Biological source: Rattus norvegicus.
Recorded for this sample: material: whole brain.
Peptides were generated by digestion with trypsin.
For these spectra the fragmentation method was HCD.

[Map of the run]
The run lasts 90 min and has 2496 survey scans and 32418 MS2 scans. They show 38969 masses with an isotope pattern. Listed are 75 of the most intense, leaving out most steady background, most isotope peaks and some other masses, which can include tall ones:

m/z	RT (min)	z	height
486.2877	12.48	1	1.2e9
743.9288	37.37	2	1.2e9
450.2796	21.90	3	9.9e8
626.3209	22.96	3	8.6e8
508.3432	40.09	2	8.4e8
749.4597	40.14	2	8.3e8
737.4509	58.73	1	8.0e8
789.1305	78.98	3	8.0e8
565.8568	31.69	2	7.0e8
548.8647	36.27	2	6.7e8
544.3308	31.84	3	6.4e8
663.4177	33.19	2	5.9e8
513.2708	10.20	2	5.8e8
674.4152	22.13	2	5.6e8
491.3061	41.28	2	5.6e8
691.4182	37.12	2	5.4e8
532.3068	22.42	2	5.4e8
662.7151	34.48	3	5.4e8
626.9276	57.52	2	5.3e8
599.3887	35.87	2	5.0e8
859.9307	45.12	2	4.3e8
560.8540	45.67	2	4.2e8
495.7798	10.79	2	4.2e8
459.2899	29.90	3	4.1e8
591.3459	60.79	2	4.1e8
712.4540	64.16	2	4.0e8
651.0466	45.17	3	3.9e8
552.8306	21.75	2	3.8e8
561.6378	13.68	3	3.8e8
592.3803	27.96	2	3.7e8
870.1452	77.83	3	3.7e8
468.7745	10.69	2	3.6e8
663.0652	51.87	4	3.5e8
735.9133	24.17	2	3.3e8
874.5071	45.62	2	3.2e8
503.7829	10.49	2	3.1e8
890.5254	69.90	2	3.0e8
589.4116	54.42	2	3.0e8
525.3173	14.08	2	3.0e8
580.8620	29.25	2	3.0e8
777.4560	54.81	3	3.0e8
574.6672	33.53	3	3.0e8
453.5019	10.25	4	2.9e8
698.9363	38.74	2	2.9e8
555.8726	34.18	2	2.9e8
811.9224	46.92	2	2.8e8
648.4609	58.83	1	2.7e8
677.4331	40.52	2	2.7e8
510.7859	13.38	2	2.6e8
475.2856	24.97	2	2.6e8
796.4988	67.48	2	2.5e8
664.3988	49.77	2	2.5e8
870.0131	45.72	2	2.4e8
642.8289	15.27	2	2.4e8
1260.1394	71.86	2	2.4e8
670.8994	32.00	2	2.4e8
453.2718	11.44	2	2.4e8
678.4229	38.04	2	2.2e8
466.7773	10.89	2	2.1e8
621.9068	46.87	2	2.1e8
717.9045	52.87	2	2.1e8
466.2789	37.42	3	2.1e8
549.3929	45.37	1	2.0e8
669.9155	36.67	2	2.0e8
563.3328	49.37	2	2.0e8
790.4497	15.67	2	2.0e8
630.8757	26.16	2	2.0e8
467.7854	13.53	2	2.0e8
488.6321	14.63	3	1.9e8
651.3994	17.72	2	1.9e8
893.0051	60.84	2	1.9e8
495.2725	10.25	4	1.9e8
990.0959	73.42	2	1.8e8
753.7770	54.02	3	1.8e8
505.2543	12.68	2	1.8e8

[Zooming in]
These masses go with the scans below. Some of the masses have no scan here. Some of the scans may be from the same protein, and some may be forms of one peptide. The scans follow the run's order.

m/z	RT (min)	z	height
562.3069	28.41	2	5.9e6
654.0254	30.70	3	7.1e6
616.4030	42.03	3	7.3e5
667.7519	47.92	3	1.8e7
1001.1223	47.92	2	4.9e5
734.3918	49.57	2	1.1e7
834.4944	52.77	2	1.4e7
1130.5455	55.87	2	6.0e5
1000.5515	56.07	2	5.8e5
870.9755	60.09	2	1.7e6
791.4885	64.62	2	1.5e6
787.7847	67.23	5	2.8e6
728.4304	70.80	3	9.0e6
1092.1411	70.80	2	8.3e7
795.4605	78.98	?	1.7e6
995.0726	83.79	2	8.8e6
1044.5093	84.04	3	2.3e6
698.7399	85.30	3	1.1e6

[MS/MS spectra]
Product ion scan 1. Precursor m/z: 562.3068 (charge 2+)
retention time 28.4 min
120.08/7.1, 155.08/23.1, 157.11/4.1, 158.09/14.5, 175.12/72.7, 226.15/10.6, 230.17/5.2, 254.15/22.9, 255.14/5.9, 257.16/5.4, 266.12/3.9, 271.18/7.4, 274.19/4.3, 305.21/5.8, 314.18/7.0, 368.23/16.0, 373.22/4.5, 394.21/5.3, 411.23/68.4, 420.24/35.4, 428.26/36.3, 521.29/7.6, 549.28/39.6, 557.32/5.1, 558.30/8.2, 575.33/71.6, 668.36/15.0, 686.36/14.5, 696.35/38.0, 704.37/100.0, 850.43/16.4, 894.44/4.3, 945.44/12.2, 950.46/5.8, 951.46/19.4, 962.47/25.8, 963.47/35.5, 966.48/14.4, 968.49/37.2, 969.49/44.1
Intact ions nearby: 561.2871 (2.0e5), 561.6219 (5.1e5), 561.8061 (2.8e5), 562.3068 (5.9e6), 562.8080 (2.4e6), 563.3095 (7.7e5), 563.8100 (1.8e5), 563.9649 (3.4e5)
Fragment ions:
- 704.37: y(6)
- 175.12: y(1)
- 575.33: y(5)
- 411.23: y(4)-17
- 549.28: b(2)
- 696.35: b(3)
- 428.26: y(4)
- 420.24: b(1)
- 155.08: PG internal
- 254.15: PGV internal
- 850.43: b(5)
- 668.36: a(3)
- 686.36: y(6)-18
- 158.09: y(1)-17
- 558.30: y(5)-17
- 521.29: a(2)
- 120.08: imm(F)
- 314.18: y(3)-17
- 305.21: cleaved tag
- 257.16: y(2)-17
- 274.19: y(2)
- 157.11: y(1)-18
Proposed peptides:
- (tmtpro)-DEFPGVR [0.99]

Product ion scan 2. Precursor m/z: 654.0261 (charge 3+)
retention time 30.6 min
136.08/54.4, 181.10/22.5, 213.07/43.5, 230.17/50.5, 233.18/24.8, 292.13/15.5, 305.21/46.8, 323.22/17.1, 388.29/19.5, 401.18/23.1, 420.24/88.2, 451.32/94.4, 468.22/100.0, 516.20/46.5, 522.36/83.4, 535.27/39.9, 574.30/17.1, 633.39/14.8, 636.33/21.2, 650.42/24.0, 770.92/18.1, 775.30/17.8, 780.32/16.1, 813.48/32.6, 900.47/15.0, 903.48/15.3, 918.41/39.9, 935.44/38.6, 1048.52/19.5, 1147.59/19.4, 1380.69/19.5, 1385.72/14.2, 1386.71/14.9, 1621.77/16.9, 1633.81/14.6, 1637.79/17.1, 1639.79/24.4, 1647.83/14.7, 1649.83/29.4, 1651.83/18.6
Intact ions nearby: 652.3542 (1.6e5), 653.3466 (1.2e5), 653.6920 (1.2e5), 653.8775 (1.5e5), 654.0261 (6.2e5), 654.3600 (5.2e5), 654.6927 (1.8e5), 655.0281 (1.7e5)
Fragment ions:
- 468.22: b(5)^2
- 451.32: y(1)
- 420.24: b(1)
- 522.36: y(2)
- 136.08: imm(Y)
- 305.21: cleaved tag
- 516.20: DRED internal
- 535.27: b(2)
- 918.41: b(5)-17
- 935.44: b(5)
- 813.48: y(4)
- 650.42: y(3)
- 401.18: DRE internal
- 1048.52: b(6)
- 1147.59: b(7)
- 770.92: y(10)^2
- 574.30: b(7)^2
- 292.13: YQ internal
- 633.39: y(3)-17
Proposed peptides:
- (tmtpro)-DDREDLVYQAK(tmtpro) [0.99]

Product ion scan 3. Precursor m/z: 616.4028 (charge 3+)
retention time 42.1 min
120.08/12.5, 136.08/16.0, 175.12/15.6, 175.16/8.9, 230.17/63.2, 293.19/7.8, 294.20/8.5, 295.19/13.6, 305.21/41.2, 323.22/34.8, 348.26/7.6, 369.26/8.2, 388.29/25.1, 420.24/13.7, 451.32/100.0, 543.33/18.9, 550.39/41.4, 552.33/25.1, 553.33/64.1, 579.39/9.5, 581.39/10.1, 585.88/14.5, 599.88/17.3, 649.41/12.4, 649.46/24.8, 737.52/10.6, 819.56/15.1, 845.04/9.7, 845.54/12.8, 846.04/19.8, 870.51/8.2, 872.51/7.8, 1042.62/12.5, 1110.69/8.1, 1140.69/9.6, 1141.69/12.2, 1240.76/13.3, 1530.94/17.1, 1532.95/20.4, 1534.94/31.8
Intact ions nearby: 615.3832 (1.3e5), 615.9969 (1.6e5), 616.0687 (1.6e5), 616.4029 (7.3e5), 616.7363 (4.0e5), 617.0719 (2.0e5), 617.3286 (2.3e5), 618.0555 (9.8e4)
Fragment ions:
- 451.32: y(1)
- 550.39: y(2)
- 305.21: cleaved tag
- 649.46: y(3)
- 543.33: b(4)^2
- 599.88: b(5)^2
- 136.08: imm(Y)
- 819.56: y(5)
- 649.41: b(6)^2
- 737.52: b(1)
- 369.26: b(1)^2
- 1110.69: y(7)
Proposed peptides:
- (tmtpro)-K(tmtpro)YQGLVVK(tmtpro) [0.99]

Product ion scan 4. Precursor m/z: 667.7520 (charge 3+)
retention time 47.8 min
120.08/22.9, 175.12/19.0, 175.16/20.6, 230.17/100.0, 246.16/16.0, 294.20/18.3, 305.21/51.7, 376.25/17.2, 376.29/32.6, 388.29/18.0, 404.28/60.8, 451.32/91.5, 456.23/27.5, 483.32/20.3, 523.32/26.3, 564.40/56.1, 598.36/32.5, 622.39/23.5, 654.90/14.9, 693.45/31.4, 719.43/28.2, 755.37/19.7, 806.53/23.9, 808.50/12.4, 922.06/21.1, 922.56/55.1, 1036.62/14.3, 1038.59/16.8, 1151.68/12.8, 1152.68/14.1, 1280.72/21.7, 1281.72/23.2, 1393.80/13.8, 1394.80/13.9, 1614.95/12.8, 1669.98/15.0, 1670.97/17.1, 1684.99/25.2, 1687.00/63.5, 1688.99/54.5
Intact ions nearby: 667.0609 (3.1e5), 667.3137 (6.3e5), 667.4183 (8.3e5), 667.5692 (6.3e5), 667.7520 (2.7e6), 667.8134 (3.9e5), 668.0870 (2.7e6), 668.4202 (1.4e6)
Fragment ions:
- 451.32: y(1)
- 404.28: b(1)
- 564.40: y(2)
- 305.21: cleaved tag
- 376.29: a(1)
- 598.36: b(5)^2
- 693.45: y(3)
- 719.43: b(7)^2
- 806.53: y(4)
- 483.32: b(3)^2
- 654.90: b(6)^2
- 1036.62: y(6)
Proposed peptides:
- (tmtpro)-VK(tmtpro)ETELELK(tmtpro) [0.99]

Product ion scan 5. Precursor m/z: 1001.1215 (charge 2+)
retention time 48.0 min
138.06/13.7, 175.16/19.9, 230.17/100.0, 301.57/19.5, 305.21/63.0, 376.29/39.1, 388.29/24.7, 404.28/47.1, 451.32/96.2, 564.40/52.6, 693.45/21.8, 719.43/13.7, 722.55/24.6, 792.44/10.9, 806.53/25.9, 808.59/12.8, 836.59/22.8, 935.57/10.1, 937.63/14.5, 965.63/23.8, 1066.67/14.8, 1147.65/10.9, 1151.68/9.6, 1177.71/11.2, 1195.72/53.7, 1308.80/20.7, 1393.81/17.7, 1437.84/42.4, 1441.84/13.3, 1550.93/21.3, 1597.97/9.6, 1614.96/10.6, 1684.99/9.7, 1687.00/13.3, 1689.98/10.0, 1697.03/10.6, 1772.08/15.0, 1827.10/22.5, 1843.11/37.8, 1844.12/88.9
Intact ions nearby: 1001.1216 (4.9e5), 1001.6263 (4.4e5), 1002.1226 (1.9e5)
The same neutral mass as scan 4, at another charge and at about the same time. The peaks in common include that scan's b(1), b(7)^2, y(1), y(2), y(3) and y(4).
Fragment ions:
- 451.32: y(1)
- 305.21: cleaved tag
- 1195.72: b(5)
- 564.40: y(2)
- 404.28: b(1)
- 1437.84: b(7)
- 376.29: a(1)
- 806.53: y(4)
- 965.63: b(3)
- 836.59: b(2)
- 693.45: y(3)
- 1550.93: b(8)
- 1308.80: b(6)
- 1066.67: b(4)
- 937.63: a(3)
- 719.43: b(7)^2
- 808.59: a(2)
- 1177.71: b(5)-18
- 792.44: K(tmtpro)ETE internal
- 1147.65: y(7)-18
- 935.57: y(5)
- 1597.97: y(8)
Proposed peptides:
- (tmtpro)-VK(tmtpro)ETELELK(tmtpro) [0.99]

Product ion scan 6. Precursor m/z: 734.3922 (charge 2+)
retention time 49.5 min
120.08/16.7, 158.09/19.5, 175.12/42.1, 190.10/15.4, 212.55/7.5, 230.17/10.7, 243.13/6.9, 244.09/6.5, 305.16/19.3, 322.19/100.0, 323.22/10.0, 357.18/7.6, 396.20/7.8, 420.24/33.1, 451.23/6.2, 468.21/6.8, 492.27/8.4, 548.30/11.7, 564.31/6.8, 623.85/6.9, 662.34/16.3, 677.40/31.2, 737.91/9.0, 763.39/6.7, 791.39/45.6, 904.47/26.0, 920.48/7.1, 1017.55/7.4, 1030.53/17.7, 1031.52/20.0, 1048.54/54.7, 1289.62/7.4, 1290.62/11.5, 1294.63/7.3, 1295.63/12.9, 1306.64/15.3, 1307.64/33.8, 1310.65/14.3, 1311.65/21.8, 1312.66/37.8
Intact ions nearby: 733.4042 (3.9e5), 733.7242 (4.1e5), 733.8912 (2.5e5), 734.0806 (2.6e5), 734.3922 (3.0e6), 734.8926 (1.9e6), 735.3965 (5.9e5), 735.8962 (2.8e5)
Fragment ions:
- 322.19: y(2)
- 1048.54: y(8)
- 791.39: b(4)
- 175.12: y(1)
- 420.24: b(1)
- 677.40: y(5)
- 904.47: b(5)
- 1031.52: y(8)-17
- 158.09: y(1)-17
- 305.16: y(2)-17
- 1030.53: y(8)-18
- 120.08: imm(F)
- 662.34: b(3)
- 548.30: b(2)
- 357.18: NEL internal
- 1017.55: b(6)
- 920.48: y(7)
- 243.13: EL internal
- 564.31: y(4)
- 763.39: a(4)
- 244.09: NE internal
- 451.23: y(3)
Proposed peptides:
- (tmtpro)-DQNELLEFR [0.99]

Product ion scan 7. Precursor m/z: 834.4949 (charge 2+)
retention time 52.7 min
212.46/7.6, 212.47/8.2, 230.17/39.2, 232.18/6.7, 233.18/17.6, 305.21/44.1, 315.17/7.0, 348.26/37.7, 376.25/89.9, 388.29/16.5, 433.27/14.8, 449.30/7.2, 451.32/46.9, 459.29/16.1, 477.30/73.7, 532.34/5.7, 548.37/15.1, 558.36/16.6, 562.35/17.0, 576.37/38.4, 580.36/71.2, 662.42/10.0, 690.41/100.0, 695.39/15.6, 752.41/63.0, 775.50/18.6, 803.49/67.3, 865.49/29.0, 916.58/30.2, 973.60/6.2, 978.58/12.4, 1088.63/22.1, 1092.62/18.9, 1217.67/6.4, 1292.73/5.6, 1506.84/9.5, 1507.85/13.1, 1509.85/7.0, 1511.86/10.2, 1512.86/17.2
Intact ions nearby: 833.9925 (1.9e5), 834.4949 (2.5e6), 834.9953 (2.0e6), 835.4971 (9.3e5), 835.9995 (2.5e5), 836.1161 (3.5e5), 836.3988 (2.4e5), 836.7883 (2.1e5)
Fragment ions:
- 690.41: b(4)
- 376.25: b(1)
- 477.30: b(2)
- 580.36: y(2)
- 803.49: b(5)
- 752.41: y(4)
- 451.32: y(1)
- 305.21: cleaved tag
- 576.37: b(3)
- 348.26: a(1)
- 916.58: b(6)
- 865.49: y(5)
- 1088.63: b(8)
- 1092.62: y(7)
- 775.50: a(5)
- 562.35: y(2)-18
- 558.36: b(3)-18
- 459.29: b(2)-18
- 695.39: y(3)
- 548.37: a(3)
- 978.58: y(6)
- 662.42: a(4)
- 449.30: a(2)
- 315.17: TVN internal
- 1217.67: b(9)
- 973.60: b(7)
- 1292.73: y(9)
Proposed peptides:
- (tmtpro)-ATVNLLGDEK(tmtpro) [0.99]

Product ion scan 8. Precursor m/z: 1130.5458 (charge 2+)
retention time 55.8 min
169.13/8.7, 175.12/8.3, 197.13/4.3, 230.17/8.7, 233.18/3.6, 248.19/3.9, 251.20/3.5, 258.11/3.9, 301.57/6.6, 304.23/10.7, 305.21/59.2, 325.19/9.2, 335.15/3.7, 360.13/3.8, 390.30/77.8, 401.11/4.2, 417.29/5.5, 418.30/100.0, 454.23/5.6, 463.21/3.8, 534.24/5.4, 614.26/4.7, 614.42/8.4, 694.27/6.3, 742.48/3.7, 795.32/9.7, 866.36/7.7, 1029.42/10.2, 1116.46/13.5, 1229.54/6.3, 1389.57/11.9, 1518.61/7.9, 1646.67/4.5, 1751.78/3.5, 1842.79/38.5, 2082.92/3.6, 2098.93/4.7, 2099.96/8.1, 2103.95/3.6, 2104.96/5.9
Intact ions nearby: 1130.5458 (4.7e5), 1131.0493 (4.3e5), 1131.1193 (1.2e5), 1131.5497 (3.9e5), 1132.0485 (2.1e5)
Fragment ions:
- 418.30: b(1)
- 390.30: a(1)
- 305.21: cleaved tag
- 1842.79: y(15)
- 1116.46: y(9)
- 1389.57: y(11)
- 1029.42: y(8)
- 795.32: y(6)
- 325.19: PVQ internal
- 169.13: PV-28 internal
- 614.42: b(3)
- 175.12: y(1)
- 1518.61: y(12)
- 866.36: y(7)
- 694.27: y(5)
- 1229.54: y(10)
- 454.23: PVQE internal
- 534.24: y(4)
- 614.26: PVQEC(cam) internal
- 1646.67: y(13)
- 197.13: PV internal
- 258.11: QE internal
- 360.13: C(cam)AQ internal
- 463.21: y(3)
- 742.48: b(4)
- 335.15: y(2)
Proposed peptides:
- (tmtpro)-LPVQEC(cam)LSYATC(cam)AQC(cam)R [0.99]

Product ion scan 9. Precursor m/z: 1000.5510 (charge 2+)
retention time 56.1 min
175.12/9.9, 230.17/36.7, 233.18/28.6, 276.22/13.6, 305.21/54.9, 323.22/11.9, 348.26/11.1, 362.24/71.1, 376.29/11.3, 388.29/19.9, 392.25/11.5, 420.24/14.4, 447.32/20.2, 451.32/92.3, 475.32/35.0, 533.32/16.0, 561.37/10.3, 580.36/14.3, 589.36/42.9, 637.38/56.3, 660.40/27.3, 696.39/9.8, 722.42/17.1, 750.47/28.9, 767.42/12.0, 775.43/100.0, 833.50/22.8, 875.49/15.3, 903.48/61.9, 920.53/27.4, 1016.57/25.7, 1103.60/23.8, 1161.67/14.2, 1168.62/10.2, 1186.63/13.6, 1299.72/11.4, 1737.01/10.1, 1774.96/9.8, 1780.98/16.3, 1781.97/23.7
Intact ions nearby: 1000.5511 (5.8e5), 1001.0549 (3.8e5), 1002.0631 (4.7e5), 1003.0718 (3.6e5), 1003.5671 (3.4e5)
Fragment ions:
- 775.43: b(5)
- 451.32: y(1)
- 362.24: b(1)
- 903.48: b(6)
- 637.38: y(3)
- 305.21: cleaved tag
- 589.36: b(3)
- 475.32: b(2)
- 750.47: y(4)
- 920.53: y(6)-64
- 660.40: b(4)
- 1016.57: b(7)
- 1103.60: b(8)
- 833.50: y(5)-64
- 447.32: a(2)
- 875.49: a(6)
- 580.36: y(2)
- 1161.67: y(8)-64
- 1186.63: b(9)-64
- 1299.72: b(10)-64
- 561.37: a(3)
Proposed peptides:
- (tmtpro)-GLNADQLSM(ox)LGEK(tmtpro) [0.99]

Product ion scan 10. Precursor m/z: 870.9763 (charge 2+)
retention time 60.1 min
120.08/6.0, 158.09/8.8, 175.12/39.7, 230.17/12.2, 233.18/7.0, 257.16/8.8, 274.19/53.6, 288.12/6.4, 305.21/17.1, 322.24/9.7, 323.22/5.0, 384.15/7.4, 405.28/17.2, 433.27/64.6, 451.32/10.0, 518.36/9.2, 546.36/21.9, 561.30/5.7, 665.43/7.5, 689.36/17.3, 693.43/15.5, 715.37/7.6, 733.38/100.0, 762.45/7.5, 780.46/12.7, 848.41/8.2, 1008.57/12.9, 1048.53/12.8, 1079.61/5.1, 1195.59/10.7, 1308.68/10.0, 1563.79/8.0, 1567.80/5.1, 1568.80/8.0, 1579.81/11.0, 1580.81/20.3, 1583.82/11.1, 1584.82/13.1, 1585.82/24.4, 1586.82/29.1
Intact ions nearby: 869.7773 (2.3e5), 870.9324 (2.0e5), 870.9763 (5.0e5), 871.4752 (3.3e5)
Fragment ions:
- 733.38: y(7)
- 433.27: b(1)
- 274.19: y(2)
- 175.12: y(1)
- 546.36: b(2)
- 405.28: a(1)
- 305.21: cleaved tag
- 693.43: b(3)
- 1008.57: b(6)
- 1048.53: y(10)
- 780.46: b(4)
- 1195.59: y(11)
- 1308.68: y(12)
- 518.36: a(2)
- 257.16: y(2)-17
- 158.09: y(1)-17
- 848.41: y(8)
- 715.37: y(7)-18
- 665.43: a(3)
- 762.45: b(4)-18
- 288.12: DAT internal
- 120.08: imm(F)
- 561.30: y(5)
- 1079.61: b(7)
Proposed peptides:
- (tmtpro)-QLFSIDATTGEVR [0.99]

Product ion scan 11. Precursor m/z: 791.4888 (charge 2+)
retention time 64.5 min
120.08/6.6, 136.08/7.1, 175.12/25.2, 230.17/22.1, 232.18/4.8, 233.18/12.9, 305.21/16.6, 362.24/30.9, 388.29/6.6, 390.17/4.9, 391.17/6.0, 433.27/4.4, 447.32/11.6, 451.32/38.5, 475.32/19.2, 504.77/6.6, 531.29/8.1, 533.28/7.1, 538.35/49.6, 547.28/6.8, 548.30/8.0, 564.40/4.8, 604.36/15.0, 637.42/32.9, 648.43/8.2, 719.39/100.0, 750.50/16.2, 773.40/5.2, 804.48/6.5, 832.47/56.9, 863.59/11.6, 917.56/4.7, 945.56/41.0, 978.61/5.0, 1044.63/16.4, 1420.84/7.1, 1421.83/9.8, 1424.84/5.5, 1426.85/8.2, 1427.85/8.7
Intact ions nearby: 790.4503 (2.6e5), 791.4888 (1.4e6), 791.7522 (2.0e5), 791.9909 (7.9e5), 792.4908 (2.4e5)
Fragment ions:
- 719.39: b(4)
- 832.47: b(5)
- 538.35: y(2)
- 945.56: b(6)
- 451.32: y(1)
- 637.42: y(3)
- 362.24: b(1)
- 475.32: b(2)
- 305.21: cleaved tag
- 1044.63: b(7)
- 750.50: y(4)
- 604.36: b(3)
- 863.59: y(5)
- 447.32: a(2)
- 804.48: a(5)
- 978.61: y(6)
- 917.56: a(6)
Proposed peptides:
- (tmtpro)-GIEDIIVSK(tmtpro) [0.99]

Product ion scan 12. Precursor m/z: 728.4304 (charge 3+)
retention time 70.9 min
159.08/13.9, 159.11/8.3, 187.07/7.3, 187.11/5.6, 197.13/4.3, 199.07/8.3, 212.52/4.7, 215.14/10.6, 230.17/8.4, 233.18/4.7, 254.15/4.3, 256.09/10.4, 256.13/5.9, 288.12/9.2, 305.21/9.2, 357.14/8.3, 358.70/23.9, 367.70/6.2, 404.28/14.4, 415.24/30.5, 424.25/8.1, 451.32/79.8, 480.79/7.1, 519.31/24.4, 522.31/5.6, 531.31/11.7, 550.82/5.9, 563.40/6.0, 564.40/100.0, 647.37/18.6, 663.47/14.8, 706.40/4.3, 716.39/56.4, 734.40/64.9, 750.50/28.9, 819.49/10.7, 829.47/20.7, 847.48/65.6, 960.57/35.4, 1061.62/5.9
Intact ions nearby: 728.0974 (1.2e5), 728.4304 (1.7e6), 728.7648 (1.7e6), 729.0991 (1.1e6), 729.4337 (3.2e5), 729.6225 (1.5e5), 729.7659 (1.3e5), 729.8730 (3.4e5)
Fragment ions:
- 564.40: y(2)
- 451.32: y(1)
- 847.48: b(5)
- 734.40: b(4)
- 716.39: b(4)-18
- 960.57: b(6)
- 750.50: y(4)
- 519.31: b(2)
- 829.47: b(5)-18
- 647.37: b(3)
- 663.47: y(3)
- 404.28: b(1)
- 159.08: TG internal
- 819.49: a(5)
- 215.14: LT internal
- 305.21: cleaved tag
- 288.12: TGE internal
- 159.11: SV-28 internal
- 187.07: GE internal
- 1061.62: b(7)
- 187.11: SV internal
- 197.13: LT-18 internal
- 706.40: a(4)
Proposed peptides:
- (tmtpro)-VDQSILTGESVSVIK(tmtpro) [0.99]

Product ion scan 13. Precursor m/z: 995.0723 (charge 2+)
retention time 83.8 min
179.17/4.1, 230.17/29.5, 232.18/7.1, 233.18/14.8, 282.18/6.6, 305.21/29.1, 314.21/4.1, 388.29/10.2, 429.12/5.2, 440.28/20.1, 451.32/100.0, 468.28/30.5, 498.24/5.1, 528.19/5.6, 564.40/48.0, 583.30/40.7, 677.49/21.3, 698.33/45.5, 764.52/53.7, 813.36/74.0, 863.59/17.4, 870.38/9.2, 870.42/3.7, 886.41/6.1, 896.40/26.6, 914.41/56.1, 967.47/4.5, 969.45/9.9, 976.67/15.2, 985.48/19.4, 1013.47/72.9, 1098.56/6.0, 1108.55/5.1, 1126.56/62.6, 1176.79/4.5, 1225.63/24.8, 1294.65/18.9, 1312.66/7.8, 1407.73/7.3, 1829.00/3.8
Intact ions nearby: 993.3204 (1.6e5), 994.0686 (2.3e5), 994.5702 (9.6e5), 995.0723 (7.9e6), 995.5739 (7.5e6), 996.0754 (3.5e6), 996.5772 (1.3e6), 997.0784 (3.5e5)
Fragment ions:
- 451.32: y(1)
- 813.36: b(4)
- 1013.47: b(6)
- 1126.56: b(7)
- 914.41: b(5)
- 764.52: y(4)
- 564.40: y(2)
- 698.33: b(3)
- 583.30: b(2)
- 468.28: b(1)
- 305.21: cleaved tag
- 896.40: b(5)-18
- 1225.63: b(8)
- 677.49: y(3)
- 440.28: a(1)
- 985.48: a(6)
- 1294.65: b(9)-18
- 863.59: y(5)
- 976.67: y(6)
- 1312.66: b(9)
- 1407.73: b(10)-18
- 886.41: a(5)
- 1098.56: a(7)
- 1108.55: b(7)-18
- 1176.79: y(8)
- 314.21: TVL internal
Proposed peptides:
- (tmtpro)-YDDDTVLVSLLK(tmtpro) [0.99]

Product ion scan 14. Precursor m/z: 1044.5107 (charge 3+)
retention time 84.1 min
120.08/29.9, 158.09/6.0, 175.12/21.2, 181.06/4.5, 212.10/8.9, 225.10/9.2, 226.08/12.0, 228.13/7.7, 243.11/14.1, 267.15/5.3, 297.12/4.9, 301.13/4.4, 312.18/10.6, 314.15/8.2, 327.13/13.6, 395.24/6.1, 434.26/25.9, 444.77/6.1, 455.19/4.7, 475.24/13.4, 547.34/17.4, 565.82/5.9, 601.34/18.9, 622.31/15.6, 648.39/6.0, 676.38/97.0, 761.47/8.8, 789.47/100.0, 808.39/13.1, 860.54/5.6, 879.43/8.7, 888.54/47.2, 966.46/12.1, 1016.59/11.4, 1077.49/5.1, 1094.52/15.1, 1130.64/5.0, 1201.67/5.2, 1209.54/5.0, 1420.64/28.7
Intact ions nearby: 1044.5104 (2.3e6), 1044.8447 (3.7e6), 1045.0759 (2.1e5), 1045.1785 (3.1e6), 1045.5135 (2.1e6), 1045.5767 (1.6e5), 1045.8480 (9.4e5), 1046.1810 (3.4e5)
Fragment ions:
- 789.47: b(4)
- 676.38: b(3)
- 888.54: b(5)
- 120.08: imm(F)
- 1420.64: y(11)
- 434.26: b(1)
- 175.12: y(1)
- 547.34: b(2)
- 622.31: y(4)
- 1094.52: y(8)
- 243.11: QN internal
- 327.13: DPN internal
- 475.24: y(3)
- 808.39: y(5)
- 966.46: y(7)
- 1016.59: b(6)
- 312.18: y(2)
- 212.10: PN internal
- 761.47: a(4)
- 879.43: y(6)
- 314.15: QNA internal
- 228.13: VQ internal
- 158.09: y(1)-17
- 648.39: a(3)
- 860.54: a(5)
- 1201.67: b(8)
- 1077.49: y(8)-17
- 1130.64: b(7)
- 1209.54: y(9)
- 455.19: PNDQ internal
- 301.13: YH internal
Proposed peptides:
- (tmtpro)-ELELVQNAFFTDPNDQSAWFYHR [0.99]

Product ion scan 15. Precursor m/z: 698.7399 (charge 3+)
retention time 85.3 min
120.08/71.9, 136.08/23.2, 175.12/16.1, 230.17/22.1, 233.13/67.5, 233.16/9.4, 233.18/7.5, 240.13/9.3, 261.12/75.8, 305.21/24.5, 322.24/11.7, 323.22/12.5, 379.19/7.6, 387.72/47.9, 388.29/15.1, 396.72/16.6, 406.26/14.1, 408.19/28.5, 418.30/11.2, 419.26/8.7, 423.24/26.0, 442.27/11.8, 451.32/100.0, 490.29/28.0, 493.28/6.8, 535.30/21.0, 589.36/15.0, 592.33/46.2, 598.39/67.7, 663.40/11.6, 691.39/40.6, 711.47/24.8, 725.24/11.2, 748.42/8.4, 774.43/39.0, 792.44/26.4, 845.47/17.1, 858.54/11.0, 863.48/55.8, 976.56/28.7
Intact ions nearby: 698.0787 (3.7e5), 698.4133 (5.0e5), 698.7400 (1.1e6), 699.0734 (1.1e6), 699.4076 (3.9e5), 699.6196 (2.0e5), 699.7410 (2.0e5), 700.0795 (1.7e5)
Fragment ions:
- 451.32: y(1)
- 261.12: PY internal
- 120.08: imm(F)
- 598.39: y(2)
- 233.13: PY-28 internal
- 863.48: b(6)
- 592.33: b(3)
- 691.39: b(4)
- 774.43: b(5)-18
- 976.56: b(7)
- 408.19: PYF internal
- 792.44: b(5)
- 711.47: y(3)
- 305.21: cleaved tag
- 136.08: imm(Y)
- 535.30: b(2)
- 845.47: b(6)-18
- 406.26: b(1)
- 663.40: a(4)
- 858.54: y(4)
Proposed peptides:
- (tmtpro)-TEGVTALPYFLFK(tmtpro) [0.99]

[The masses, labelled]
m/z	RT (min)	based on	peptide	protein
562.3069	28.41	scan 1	(tmtpro)-DEFPGVR	Acan
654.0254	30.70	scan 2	(tmtpro)-DDREDLVYQAK(tmtpro)	Ywhae
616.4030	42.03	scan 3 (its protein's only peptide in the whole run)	(tmtpro)-K(tmtpro)YQGLVVK(tmtpro)	Ufl1 (rests on one peptide)
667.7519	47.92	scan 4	(tmtpro)-VK(tmtpro)ETELELK(tmtpro)	Septin8
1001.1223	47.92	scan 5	(tmtpro)-VK(tmtpro)ETELELK(tmtpro)	Septin8
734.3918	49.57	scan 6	(tmtpro)-DQNELLEFR	Jakmip2
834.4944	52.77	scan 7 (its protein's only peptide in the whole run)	(tmtpro)-ATVNLLGDEK(tmtpro)	Reep5 (rests on one peptide)
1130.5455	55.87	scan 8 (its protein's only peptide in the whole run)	(tmtpro)-LPVQEC(cam)LSYATC(cam)AQC(cam)R	Plxnb2 (rests on one peptide)
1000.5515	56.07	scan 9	(tmtpro)-GLNADQLSM(ox)LGEK(tmtpro)	Stat1
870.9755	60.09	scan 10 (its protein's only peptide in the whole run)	(tmtpro)-QLFSIDATTGEVR	Pcdhac2 (rests on one peptide)
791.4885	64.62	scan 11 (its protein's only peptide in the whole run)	(tmtpro)-GIEDIIVSK(tmtpro)	Crnkl1 (rests on one peptide)
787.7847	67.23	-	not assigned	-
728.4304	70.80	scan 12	(tmtpro)-VDQSILTGESVSVIK(tmtpro)	Atp2a1 (or a close relative)
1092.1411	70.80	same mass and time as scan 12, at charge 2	(tmtpro)-VDQSILTGESVSVIK(tmtpro)	Atp2a1 (or a close relative)
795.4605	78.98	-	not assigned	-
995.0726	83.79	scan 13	(tmtpro)-YDDDTVLVSLLK(tmtpro)	Atg7
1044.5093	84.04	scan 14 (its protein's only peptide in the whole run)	(tmtpro)-ELELVQNAFFTDPNDQSAWFYHR	Rabggta (rests on one peptide)
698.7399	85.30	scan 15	(tmtpro)-TEGVTALPYFLFK(tmtpro)	Atg7

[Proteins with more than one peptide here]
- Scans 13 and 15: 2 peptides of Ubiquitin-like modifier-activating enzyme ATG7 (Atg7, Q641Y5). These scans cover residues 186-210 of its 698 residues.